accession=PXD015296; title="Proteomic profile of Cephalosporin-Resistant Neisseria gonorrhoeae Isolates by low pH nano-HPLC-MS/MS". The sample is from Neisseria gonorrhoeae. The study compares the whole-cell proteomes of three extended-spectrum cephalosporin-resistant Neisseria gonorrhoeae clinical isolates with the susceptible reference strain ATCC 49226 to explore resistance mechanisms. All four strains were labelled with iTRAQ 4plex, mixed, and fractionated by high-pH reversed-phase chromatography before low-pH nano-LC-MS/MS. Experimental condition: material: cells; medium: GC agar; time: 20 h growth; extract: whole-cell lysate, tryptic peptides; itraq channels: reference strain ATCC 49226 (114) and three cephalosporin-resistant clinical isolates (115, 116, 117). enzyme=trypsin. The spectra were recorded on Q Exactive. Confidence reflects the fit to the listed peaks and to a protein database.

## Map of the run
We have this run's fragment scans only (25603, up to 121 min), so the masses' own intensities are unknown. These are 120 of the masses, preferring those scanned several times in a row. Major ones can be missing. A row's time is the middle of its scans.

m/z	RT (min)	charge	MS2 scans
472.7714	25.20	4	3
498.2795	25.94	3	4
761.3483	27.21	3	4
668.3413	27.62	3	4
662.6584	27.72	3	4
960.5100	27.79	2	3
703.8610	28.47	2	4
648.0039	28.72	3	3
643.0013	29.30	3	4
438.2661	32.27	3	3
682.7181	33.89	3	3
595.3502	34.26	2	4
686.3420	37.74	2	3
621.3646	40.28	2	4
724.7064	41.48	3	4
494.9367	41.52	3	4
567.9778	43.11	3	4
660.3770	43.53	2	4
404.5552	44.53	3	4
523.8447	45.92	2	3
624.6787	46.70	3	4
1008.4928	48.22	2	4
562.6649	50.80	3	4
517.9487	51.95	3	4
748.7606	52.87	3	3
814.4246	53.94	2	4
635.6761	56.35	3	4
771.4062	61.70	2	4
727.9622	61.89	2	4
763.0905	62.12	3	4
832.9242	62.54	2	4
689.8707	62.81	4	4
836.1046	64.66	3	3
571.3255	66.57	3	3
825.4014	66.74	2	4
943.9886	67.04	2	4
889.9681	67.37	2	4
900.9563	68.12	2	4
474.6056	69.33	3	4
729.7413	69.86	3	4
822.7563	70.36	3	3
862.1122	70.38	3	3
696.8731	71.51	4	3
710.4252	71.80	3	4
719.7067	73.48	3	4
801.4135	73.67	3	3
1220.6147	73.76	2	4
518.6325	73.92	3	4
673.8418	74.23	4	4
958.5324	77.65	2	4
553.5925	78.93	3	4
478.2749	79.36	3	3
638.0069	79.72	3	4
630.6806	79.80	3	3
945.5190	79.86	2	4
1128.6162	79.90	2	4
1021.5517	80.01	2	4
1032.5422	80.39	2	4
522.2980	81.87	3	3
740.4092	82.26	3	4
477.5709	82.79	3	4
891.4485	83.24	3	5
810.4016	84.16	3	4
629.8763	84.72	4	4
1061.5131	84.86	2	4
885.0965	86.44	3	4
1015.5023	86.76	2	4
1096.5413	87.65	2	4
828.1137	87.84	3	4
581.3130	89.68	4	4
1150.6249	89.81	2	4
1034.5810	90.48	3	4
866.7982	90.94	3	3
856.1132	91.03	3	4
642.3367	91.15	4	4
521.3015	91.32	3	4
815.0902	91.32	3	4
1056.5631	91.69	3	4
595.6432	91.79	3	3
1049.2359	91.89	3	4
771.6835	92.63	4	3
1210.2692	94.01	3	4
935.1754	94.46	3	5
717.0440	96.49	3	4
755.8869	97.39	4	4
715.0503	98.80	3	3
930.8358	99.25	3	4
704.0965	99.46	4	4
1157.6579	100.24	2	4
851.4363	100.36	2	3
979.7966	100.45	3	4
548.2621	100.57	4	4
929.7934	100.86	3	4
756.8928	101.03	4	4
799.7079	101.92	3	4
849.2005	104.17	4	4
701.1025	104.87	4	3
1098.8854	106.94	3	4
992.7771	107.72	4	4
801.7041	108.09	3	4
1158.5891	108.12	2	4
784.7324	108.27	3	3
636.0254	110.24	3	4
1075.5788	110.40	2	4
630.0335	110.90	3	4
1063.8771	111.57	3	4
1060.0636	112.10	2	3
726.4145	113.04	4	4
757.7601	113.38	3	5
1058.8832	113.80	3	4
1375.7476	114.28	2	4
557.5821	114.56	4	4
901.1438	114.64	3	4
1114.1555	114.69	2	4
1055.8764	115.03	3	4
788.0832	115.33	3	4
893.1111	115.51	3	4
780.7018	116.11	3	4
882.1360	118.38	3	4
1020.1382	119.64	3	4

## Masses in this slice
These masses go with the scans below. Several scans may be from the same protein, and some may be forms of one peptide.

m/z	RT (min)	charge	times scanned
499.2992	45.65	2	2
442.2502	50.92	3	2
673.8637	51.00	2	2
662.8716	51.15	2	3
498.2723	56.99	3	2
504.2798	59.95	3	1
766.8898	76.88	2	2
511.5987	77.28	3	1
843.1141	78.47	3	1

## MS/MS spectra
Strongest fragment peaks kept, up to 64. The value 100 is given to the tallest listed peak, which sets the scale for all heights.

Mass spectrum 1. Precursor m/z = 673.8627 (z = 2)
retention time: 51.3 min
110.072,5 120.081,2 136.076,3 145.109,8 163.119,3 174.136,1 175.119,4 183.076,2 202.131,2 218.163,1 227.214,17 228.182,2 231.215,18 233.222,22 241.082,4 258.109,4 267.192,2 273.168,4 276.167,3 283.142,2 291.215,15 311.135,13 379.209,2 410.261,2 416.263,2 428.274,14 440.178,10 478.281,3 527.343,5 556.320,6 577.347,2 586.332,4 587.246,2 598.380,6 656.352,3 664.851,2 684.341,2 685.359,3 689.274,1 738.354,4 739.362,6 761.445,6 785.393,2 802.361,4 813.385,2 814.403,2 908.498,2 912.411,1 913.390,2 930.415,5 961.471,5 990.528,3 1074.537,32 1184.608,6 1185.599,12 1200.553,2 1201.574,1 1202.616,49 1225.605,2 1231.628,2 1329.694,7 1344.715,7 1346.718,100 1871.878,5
Best hit: (itraq4)-QLFEEVGSK(itraq4) and a sodium ion in place of a proton (+21.982 Da), position not fixed by the fragments [0.40]
Source protein: Ubiquinone biosynthesis accessory factor UbiK (ubiK, A0AAQ1E743), if the peptide is right
Labelled peaks: p (1346.72) | y8 (1074.54) | y1 (291.22) | intact tag (145.11) | y7 (961.47) | b1 (273.17) | a4 (656.35) | imm. F (120.08) | y6 (814.40) | b5 (813.39) | a5 (785.39) | p-H2O++ (664.85) | b4 (684.34)

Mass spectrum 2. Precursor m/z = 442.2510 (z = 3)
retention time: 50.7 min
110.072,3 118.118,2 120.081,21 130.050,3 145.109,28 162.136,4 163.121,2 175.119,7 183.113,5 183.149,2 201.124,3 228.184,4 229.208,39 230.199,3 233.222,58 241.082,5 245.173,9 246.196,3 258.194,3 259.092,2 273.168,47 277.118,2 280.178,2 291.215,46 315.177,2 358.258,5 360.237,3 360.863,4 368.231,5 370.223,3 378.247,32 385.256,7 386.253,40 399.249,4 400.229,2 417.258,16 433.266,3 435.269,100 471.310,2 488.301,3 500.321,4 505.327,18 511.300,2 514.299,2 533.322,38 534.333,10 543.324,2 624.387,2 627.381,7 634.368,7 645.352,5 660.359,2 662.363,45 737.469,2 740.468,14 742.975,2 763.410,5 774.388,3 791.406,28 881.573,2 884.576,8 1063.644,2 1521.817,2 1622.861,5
Best hit: (itraq4)-QLFEEVGSK(itraq4) [0.99]
Source protein: Ubiquinone biosynthesis accessory factor UbiK (ubiK, A0AAQ1E743)
Labelled peaks: y3 (435.27) | b1 (273.17) | y1 (291.22) | b4 (662.36) | b2 (386.25) | b3 (533.32) | y2 (378.25) | b5 (791.41) | intact tag (145.11) | imm. F (120.08) | a3 (505.33) | y3-H2O (417.26) | y4 (534.33) | a1 (245.17) | a4 (634.37) | a2 (358.26) | a5 (763.41) | EE-H2O internal (241.08) | y2-H2O (360.24) | EE internal (259.09) | FE internal (277.12)

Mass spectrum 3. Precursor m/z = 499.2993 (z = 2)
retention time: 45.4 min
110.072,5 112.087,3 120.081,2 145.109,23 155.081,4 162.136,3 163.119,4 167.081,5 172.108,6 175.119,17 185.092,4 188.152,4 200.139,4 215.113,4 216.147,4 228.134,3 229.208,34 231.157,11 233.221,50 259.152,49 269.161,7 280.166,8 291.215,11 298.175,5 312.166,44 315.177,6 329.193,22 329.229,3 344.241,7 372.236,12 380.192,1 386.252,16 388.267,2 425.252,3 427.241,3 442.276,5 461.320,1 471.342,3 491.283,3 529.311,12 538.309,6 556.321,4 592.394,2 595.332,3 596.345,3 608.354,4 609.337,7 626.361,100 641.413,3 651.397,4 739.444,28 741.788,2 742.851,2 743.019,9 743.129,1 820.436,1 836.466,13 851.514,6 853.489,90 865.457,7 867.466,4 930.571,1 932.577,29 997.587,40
Best hit: (itraq4)-NLPSLPGR [0.99]
Source protein: TonB-dependent receptor protein (WHOF_01388, A0AB74EHH3)
Labelled peaks: y6 (626.36) | b1 (259.15) | y3-NH3 (312.17) | p (997.59) | y7 (739.44) | intact tag (145.11) | y3 (329.19) | y1 (175.12) | b2 (372.24) | y5 (529.31) | a1 (231.16) | LPS-H2O internal (280.17) | a2 (344.24) | y6-NH3 (609.34) | b4-H2O (538.31) | LPS internal (298.18) | PS-H2O internal (167.08) | y4 (442.28) | y6-H2O (608.35) | PS internal (185.09) | b5-H2O (651.40) | b4 (556.32) | y2-NH3 (215.11) | PG internal (155.08) | y4-NH3 (425.25) | imm. R-NH3 (112.09)

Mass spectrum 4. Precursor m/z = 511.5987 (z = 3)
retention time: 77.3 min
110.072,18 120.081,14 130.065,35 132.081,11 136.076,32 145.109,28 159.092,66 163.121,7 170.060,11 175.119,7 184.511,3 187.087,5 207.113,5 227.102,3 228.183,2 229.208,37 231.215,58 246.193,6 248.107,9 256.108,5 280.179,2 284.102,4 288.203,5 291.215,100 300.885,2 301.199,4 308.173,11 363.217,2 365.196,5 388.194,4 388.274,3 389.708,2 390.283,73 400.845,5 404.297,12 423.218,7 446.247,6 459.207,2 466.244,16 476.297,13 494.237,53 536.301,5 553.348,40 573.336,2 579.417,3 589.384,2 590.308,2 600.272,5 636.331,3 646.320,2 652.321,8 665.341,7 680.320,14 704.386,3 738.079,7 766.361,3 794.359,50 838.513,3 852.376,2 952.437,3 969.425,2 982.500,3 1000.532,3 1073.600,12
Best hit: (itraq4)-YGEWNWYVK(itraq4) [0.99]
Source protein: TonB-dependent receptor protein (WHOF_01388, A0AB74EHH3)
Labelled peaks: y1 (291.22) | y2 (390.28) | imm. W (159.09) | b3 (494.24) | b5 (794.36) | y3 (553.35) | imm. Y (136.08) | intact tag (145.11) | a3 (466.24) | b4 (680.32) | b1 (308.17) | a4 (652.32) | b2 (365.20) | a5 (766.36) | a1 (280.18)

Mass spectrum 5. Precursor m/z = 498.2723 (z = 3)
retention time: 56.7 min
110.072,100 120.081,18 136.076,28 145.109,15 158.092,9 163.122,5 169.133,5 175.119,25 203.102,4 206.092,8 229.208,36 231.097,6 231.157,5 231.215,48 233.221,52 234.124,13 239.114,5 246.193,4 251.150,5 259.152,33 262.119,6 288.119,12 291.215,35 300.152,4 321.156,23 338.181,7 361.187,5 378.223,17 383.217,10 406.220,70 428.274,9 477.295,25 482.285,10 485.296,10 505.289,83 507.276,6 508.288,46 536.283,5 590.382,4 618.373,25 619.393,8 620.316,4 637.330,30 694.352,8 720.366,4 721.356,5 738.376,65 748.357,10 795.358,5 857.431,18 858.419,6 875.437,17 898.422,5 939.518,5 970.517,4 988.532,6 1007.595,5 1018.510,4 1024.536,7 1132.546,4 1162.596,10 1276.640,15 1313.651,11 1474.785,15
Best hit: (itraq4)-NFVLHTEGLYR [0.99]
Source protein: TonB-dependent receptor protein (WHOF_01388, A0AB74EHH3)
Labelled peaks: imm. H (110.07) | b3 (505.29) | b2 (406.22) | y6 (738.38) | y4 (508.29) | b1 (259.15) | y5 (637.33) | imm. Y (136.08) | a3 (477.30) | y1 (175.12) | b4 (618.37) | y2-NH3 (321.16) | imm. F (120.08) | y7-H2O (857.43) | b5++ (378.22) | y7 (875.44) | intact tag (145.11) | TEG internal (288.12) | y1-NH3 (158.09) | b8-H2O (1024.54) | y2 (338.18) | TE internal (231.10) | HT internal (239.11) | a1 (231.16) | LH internal (251.15) | y6-NH3 (721.36) | a4 (590.38) | y8-H2O (970.52) | y6-H2O (720.37) | TE-CO internal (203.10)

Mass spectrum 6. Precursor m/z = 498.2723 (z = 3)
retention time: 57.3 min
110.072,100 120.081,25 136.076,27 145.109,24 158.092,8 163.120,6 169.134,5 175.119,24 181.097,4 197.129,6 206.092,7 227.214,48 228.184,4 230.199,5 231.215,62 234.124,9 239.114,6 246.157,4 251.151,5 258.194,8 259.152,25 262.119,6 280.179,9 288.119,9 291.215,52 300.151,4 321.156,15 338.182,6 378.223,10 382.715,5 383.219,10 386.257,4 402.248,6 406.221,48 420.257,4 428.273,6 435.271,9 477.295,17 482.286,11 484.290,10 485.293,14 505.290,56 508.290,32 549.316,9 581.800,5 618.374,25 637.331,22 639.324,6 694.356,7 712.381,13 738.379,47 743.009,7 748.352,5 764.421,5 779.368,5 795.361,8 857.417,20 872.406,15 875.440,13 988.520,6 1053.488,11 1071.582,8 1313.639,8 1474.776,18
Same precursor as scan 5. The peaks in common include scan 5's b4, b5++, y1, y2, y4, y5, y6 and y7.
Best hit: (itraq4)-NFVLHTEGLYR [0.99]
Source protein: TonB-dependent receptor protein (WHOF_01388, A0AB74EHH3)
Labelled peaks: imm. H (110.07) | b3 (505.29) | b2 (406.22) | y6 (738.38) | y4 (508.29) | imm. Y (136.08) | imm. F (120.08) | b4 (618.37) | b1 (259.15) | intact tag (145.11) | y1 (175.12) | y5 (637.33) | a3 (477.30) | y2-NH3 (321.16) | y7 (875.44) | b5++ (378.22) | TEG internal (288.12) | y1-NH3 (158.09) | y2 (338.18) | y8 (988.52) | HT internal (239.11) | LH internal (251.15)

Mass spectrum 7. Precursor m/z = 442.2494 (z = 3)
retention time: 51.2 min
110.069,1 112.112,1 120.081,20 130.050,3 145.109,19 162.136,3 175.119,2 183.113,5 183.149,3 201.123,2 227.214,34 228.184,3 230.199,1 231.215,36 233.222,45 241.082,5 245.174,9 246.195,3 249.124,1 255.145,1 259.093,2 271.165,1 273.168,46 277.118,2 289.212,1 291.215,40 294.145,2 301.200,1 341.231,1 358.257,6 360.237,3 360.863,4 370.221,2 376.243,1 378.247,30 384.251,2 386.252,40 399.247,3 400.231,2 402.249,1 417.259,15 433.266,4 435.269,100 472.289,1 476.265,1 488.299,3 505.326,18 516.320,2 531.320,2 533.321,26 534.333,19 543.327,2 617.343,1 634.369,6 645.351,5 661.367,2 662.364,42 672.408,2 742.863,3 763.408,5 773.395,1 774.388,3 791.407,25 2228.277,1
Same precursor as scan 2. Shared peaks include that scan's b2, b3, b4, b5, y1, y2, y3 and y4.
Best hit: (itraq4)-QLFEEVGSK(itraq4) [0.99]
Source protein: Ubiquinone biosynthesis accessory factor UbiK (ubiK, A0AAQ1E743)
Labelled peaks: y3 (435.27) | b1 (273.17) | b4 (662.36) | y1 (291.22) | b2 (386.25) | y2 (378.25) | b3 (533.32) | b5 (791.41) | imm. F (120.08) | intact tag (145.11) | y4 (534.33) | a3 (505.33) | y3-H2O (417.26) | a1 (245.17) | a4 (634.37) | a2 (358.26) | a5 (763.41) | EE-H2O internal (241.08) | y2-H2O (360.24) | b5-NH3 (774.39) | FE internal (277.12) | EE internal (259.09) | b5-H2O (773.40) | FE-CO internal (249.12)

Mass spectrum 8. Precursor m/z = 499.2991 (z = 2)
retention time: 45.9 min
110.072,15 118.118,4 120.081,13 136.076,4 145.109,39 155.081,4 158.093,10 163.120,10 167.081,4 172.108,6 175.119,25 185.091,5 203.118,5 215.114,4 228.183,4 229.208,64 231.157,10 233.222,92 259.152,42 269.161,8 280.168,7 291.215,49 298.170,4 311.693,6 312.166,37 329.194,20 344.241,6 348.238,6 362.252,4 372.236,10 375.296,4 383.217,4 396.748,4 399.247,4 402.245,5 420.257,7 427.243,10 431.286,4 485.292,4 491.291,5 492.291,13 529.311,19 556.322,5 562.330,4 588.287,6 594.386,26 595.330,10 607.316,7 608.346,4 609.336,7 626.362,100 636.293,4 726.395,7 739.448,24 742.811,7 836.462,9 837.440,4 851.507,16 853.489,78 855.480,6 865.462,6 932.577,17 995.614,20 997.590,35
The same precursor as scan 3. The peaks in common include that scan's b1, b2, b4, y1, y3, y5, y6 and y7.
Best hit: (itraq4)-NLPSLPGR [0.99]
Source protein: TonB-dependent receptor protein (WHOF_01388, A0AB74EHH3)
Labelled peaks: y6 (626.36) | b1 (259.15) | intact tag (145.11) | y3-NH3 (312.17) | p (997.59) | y1 (175.12) | y7 (739.45) | y3 (329.19) | y5 (529.31) | a1 (231.16) | b2 (372.24) | y1-NH3 (158.09) | y6-NH3 (609.34) | a2 (344.24) | b4 (556.32) | y2-NH3 (215.11) | y6-H2O (608.35)

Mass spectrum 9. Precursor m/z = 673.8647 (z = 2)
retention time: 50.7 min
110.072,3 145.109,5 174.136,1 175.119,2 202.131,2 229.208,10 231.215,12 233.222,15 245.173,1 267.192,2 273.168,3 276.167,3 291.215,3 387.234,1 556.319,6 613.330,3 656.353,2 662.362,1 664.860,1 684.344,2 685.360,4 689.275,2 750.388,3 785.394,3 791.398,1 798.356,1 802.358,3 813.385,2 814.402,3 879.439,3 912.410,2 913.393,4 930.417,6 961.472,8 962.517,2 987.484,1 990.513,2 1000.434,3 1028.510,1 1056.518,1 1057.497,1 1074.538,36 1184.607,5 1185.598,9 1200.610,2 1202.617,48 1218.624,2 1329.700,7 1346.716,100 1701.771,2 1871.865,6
Compared with scan 2, this peptide measures about 21.98 Da heavier. Recurring here: that scan's b1, b4 and y1. Shifted by that mass: that scan's b5 to 813.39.
Best hit: (itraq4)-QLFEEVGSK(itraq4), carrying a sodium ion in place of a proton (+21.982 Da) at an undetermined site [0.75]
Source protein: Ubiquinone biosynthesis accessory factor UbiK (ubiK, A0AAQ1E743), if the peptide is right
Labelled peaks: p (1346.72) | y7 (961.47) | intact tag (145.11) | y5 (685.36) | b1 (273.17) | y6 (814.40) | a5 (785.39) | y1 (291.22) | b5 (813.39) | a1 (245.17) | a8 (1028.51) | b8 (1056.52) | p-H2O++ (664.86) | b4 (662.36)

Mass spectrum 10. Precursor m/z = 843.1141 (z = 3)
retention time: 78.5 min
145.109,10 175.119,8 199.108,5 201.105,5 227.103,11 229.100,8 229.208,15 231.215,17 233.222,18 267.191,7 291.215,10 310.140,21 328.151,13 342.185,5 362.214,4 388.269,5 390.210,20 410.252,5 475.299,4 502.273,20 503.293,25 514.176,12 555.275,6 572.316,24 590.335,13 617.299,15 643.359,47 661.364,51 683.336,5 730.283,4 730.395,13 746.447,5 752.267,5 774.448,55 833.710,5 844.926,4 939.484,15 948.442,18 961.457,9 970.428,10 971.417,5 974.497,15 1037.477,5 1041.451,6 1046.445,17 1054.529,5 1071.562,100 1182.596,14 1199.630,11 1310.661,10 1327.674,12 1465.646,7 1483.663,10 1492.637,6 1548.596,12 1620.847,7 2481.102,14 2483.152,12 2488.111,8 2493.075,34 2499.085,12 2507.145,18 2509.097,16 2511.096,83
Best hit: (itraq4)-SSALSAIPETVQQPMLIDNNVR [0.99]
Source protein: TonB-dependent receptor protein (WHOF_01388, A0AB74EHH3)
Labelled peaks: y9 (1071.56) | b7 (774.45) | b6 (661.36) | b6-H2O (643.36) | b4 (503.29) | b5-H2O (572.32) | PET-H2O internal (310.14) | b3 (390.21) | y4 (502.27) | y8 (974.50) | y5 (617.30) | y10-NH3 (1182.60) | PET internal (328.15) | y11 (1327.67) | y10 (1199.63) | PE internal (227.10) | y11-NH3 (1310.66) | intact tag (145.11) | y1 (175.12) | PM internal (229.10) | PETVQ internal (555.28) | PE-CO internal (199.11) | y9-NH3 (1054.53) | PML internal (342.19) | PETVQQ internal (683.34) | PM-CO internal (201.11) | a3 (362.21) | a4 (475.30)

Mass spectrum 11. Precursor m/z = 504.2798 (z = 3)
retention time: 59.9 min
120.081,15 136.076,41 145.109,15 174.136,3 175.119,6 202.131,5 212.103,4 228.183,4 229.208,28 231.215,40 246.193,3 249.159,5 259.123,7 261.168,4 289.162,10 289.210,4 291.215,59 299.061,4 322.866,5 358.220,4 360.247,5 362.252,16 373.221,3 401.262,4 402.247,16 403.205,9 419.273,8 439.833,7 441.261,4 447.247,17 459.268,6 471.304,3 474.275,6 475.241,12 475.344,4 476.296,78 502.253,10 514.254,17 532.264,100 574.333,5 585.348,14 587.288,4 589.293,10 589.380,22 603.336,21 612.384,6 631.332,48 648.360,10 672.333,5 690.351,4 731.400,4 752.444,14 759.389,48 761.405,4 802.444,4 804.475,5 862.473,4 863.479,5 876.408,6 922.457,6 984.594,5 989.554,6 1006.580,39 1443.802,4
Best hit: (itraq4)-GSWGVQYLGQK(itraq4) [0.99]
Source protein: TonB-dependent receptor protein (WHOF_01388, A0AB74EHH3)
Labelled peaks: b4 (532.26) | y3 (476.30) | y1 (291.22) | b6 (759.39) | b5 (631.33) | imm. Y (136.08) | y4 (589.38) | a5 (603.34) | a3 (447.25) | b4-H2O (514.25) | y2-NH3 (402.25) | intact tag (145.11) | y5 (752.44) | b3 (475.24) | b2 (289.16) | y2 (419.27) | y3-NH3 (459.27) | b7 (922.46) | y6-NH3 (863.48) | b1 (202.13) | y2-H2O (401.26) | a6 (731.40) | a2 (261.17) | a1 (174.14)

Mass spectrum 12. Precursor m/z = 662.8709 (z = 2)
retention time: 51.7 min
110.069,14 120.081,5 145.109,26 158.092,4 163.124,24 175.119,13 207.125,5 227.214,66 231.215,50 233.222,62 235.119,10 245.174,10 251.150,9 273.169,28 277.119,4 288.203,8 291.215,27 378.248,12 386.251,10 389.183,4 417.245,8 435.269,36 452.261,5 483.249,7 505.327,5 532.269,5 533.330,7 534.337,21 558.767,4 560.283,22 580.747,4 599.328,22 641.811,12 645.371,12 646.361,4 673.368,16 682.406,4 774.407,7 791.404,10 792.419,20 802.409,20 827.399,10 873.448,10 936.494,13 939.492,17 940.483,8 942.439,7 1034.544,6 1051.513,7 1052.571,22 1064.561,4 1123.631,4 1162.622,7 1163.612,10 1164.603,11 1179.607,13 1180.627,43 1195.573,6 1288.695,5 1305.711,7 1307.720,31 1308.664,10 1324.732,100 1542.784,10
Same neutral mass as scan 7, in a different charge state. Recurring here: scan 7's b1, b2, b5, y1, y2, y3 and y4.
Best hit: (itraq4)-QLFEEVGSK(itraq4) [0.99]
Source protein: Ubiquinone biosynthesis accessory factor UbiK (ubiK, A0AAQ1E743)
Labelled peaks: p (1324.73) | y3 (435.27) | b1 (273.17) | y1 (291.22) | intact tag (145.11) | y8 (1052.57) | y4 (534.34) | y6 (792.42) | y7 (939.49) | y5-H2O (645.37) | y2 (378.25) | b2 (386.25) | a1 (245.17) | b6-NH3 (873.45) | b5 (791.40) | y6-H2O (774.41) | b8 (1034.54) | a3 (505.33) | imm. F (120.08) | y5-NH3 (646.36)

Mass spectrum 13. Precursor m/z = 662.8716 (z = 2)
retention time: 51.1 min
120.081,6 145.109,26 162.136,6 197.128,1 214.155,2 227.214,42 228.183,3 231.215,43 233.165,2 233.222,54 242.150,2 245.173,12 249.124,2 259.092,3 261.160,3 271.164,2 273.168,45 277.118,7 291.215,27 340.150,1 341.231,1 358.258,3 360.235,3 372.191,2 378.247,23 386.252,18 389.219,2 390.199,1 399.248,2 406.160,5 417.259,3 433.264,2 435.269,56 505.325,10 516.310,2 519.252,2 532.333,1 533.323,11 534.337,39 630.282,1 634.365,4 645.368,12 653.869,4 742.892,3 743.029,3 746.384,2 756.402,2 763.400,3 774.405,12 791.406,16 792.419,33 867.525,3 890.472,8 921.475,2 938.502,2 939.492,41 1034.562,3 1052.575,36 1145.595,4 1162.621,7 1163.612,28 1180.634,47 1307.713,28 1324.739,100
Same precursor as scan 12. Recurring here: that scan's b5, y1, y2, y3, y4, y6, y7 and y8.
Best hit: (itraq4)-QLFEEVGSK(itraq4) [0.99]
Source protein: Ubiquinone biosynthesis accessory factor UbiK (ubiK, A0AAQ1E743)
Labelled peaks: p (1324.74) | y3 (435.27) | b1 (273.17) | y7 (939.49) | y4 (534.34) | y8 (1052.58) | y6 (792.42) | y1 (291.22) | intact tag (145.11) | y2 (378.25) | b2 (386.25) | b5 (791.41) | a1 (245.17) | y5-H2O (645.37) | y6-H2O (774.41) | b3 (533.32) | a3 (505.33) | b6 (890.47) | FE internal (277.12) | imm. F (120.08) | FEE internal (406.16) | p-H2O++ (653.87) | y8-H2O (1034.56) | y3-H2O (417.26) | a2 (358.26) | LF internal (261.16) | EE internal (259.09) | y2-H2O (360.24) | LF-CO internal (233.17) | y7-H2O (921.48) | FE-CO internal (249.12)

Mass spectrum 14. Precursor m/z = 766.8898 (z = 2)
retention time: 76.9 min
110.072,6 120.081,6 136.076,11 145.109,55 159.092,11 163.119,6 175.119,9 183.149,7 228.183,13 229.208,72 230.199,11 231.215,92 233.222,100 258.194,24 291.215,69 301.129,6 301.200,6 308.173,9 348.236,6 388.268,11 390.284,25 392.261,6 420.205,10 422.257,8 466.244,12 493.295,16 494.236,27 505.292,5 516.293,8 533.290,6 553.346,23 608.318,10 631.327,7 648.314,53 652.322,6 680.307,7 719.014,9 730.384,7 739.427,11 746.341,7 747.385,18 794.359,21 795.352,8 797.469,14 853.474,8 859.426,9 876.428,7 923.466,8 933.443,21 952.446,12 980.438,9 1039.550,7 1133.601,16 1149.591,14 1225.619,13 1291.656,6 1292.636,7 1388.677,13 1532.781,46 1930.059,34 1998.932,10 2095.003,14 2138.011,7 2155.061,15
The same neutral mass as scan 4, in a different charge state and at about the same time. The peaks in common include scan 4's b1, b3, b5, y1, y2 and y3.
Best hit: (itraq4)-YGEWNWYVK(itraq4) [0.99]
Source protein: TonB-dependent receptor protein (WHOF_01388, A0AB74EHH3)
Labelled peaks: y1 (291.22) | intact tag (145.11) | p (1532.78) | b3 (494.24) | y2 (390.28) | y3 (553.35) | b5 (794.36) | y8 (1225.62) | a6 (952.45) | a3 (466.24) | imm. W (159.09) | imm. Y (136.08) | y4 (739.43) | b6 (980.44) | b1 (308.17) | y5 (853.47) | y6 (1039.55)
Likely interfering peptide: (itraq4)-LIPLEANK(itraq4)PLSLDDAMK(itraq4)/3 at m/z 767.44, with y2 (422.26) | y3 (493.30) | y4 (608.32) | y7 (923.47) | y9 (1133.60) | y15 (1930.06)

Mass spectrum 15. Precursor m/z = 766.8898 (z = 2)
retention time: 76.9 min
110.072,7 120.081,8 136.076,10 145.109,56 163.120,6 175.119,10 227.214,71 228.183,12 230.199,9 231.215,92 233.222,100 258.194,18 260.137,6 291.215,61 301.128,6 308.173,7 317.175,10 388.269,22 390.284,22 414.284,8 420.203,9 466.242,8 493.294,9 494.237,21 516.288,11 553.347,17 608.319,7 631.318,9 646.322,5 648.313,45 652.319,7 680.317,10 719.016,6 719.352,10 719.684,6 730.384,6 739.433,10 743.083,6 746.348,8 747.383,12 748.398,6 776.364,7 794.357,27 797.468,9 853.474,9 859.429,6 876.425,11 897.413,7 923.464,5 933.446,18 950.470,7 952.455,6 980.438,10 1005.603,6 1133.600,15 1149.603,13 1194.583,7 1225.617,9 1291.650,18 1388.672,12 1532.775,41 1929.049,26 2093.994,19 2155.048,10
The same precursor as scan 14 and at about the same time. Recurring here: that scan's b5, b6, y1, y2, y3, y4, y5 and y8.
Best hit: (itraq4)-YGEWNWYVK(itraq4) [0.99]
Source protein: TonB-dependent receptor protein (WHOF_01388, A0AB74EHH3)
Labelled peaks: y1 (291.22) | intact tag (145.11) | p (1532.78) | b5 (794.36) | y2 (390.28) | b3 (494.24) | y3 (553.35) | b4 (680.32) | b6 (980.44) | imm. Y (136.08) | y4 (739.43) | y5 (853.47) | y8 (1225.62) | a3 (466.24) | b1 (308.17) | a4 (652.32)
Likely interfering peptide: (itraq4)-LIPLEANK(itraq4)PLSLDDAMK(itraq4)/3 at m/z 767.44, with y3 (493.29) | y4 (608.32) | y7 (923.46) | y9 (1133.60)

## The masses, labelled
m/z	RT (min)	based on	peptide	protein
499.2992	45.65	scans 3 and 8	(itraq4)-NLPSLPGR	TonB-dependent receptor protein (A0AB74EHH3)
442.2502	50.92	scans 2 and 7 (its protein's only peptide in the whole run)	(itraq4)-QLFEEVGSK(itraq4)	ubiK (rests on one peptide)
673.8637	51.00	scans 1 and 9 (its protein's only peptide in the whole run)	(itraq4)-QLFEEVGSK(itraq4) with a sodium ion in place of a proton (+21.982 Da) (unlocalised) (uncertain)	ubiK, if the peptide is right (rests on one peptide)
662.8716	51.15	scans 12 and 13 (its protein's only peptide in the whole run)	(itraq4)-QLFEEVGSK(itraq4)	ubiK (rests on one peptide)
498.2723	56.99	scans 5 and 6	(itraq4)-NFVLHTEGLYR	TonB-dependent receptor protein (A0AB74EHH3)
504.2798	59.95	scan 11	(itraq4)-GSWGVQYLGQK(itraq4)	TonB-dependent receptor protein (A0AB74EHH3)
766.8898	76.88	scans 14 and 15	(itraq4)-YGEWNWYVK(itraq4)	TonB-dependent receptor protein (A0AB74EHH3)
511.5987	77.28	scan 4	(itraq4)-YGEWNWYVK(itraq4)	TonB-dependent receptor protein (A0AB74EHH3)
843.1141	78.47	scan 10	(itraq4)-SSALSAIPETVQQPMLIDNNVR	TonB-dependent receptor protein (A0AB74EHH3)

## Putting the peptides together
- Scans 3, 4, 5, 6, 8, 10, 11, 14 and 15: 5 peptides of TonB-dependent receptor protein (WHOF_01388, A0AB74EHH3). These scans cover residues 200-210, 395-427, 632-639 and 716-724 of its 758 residues.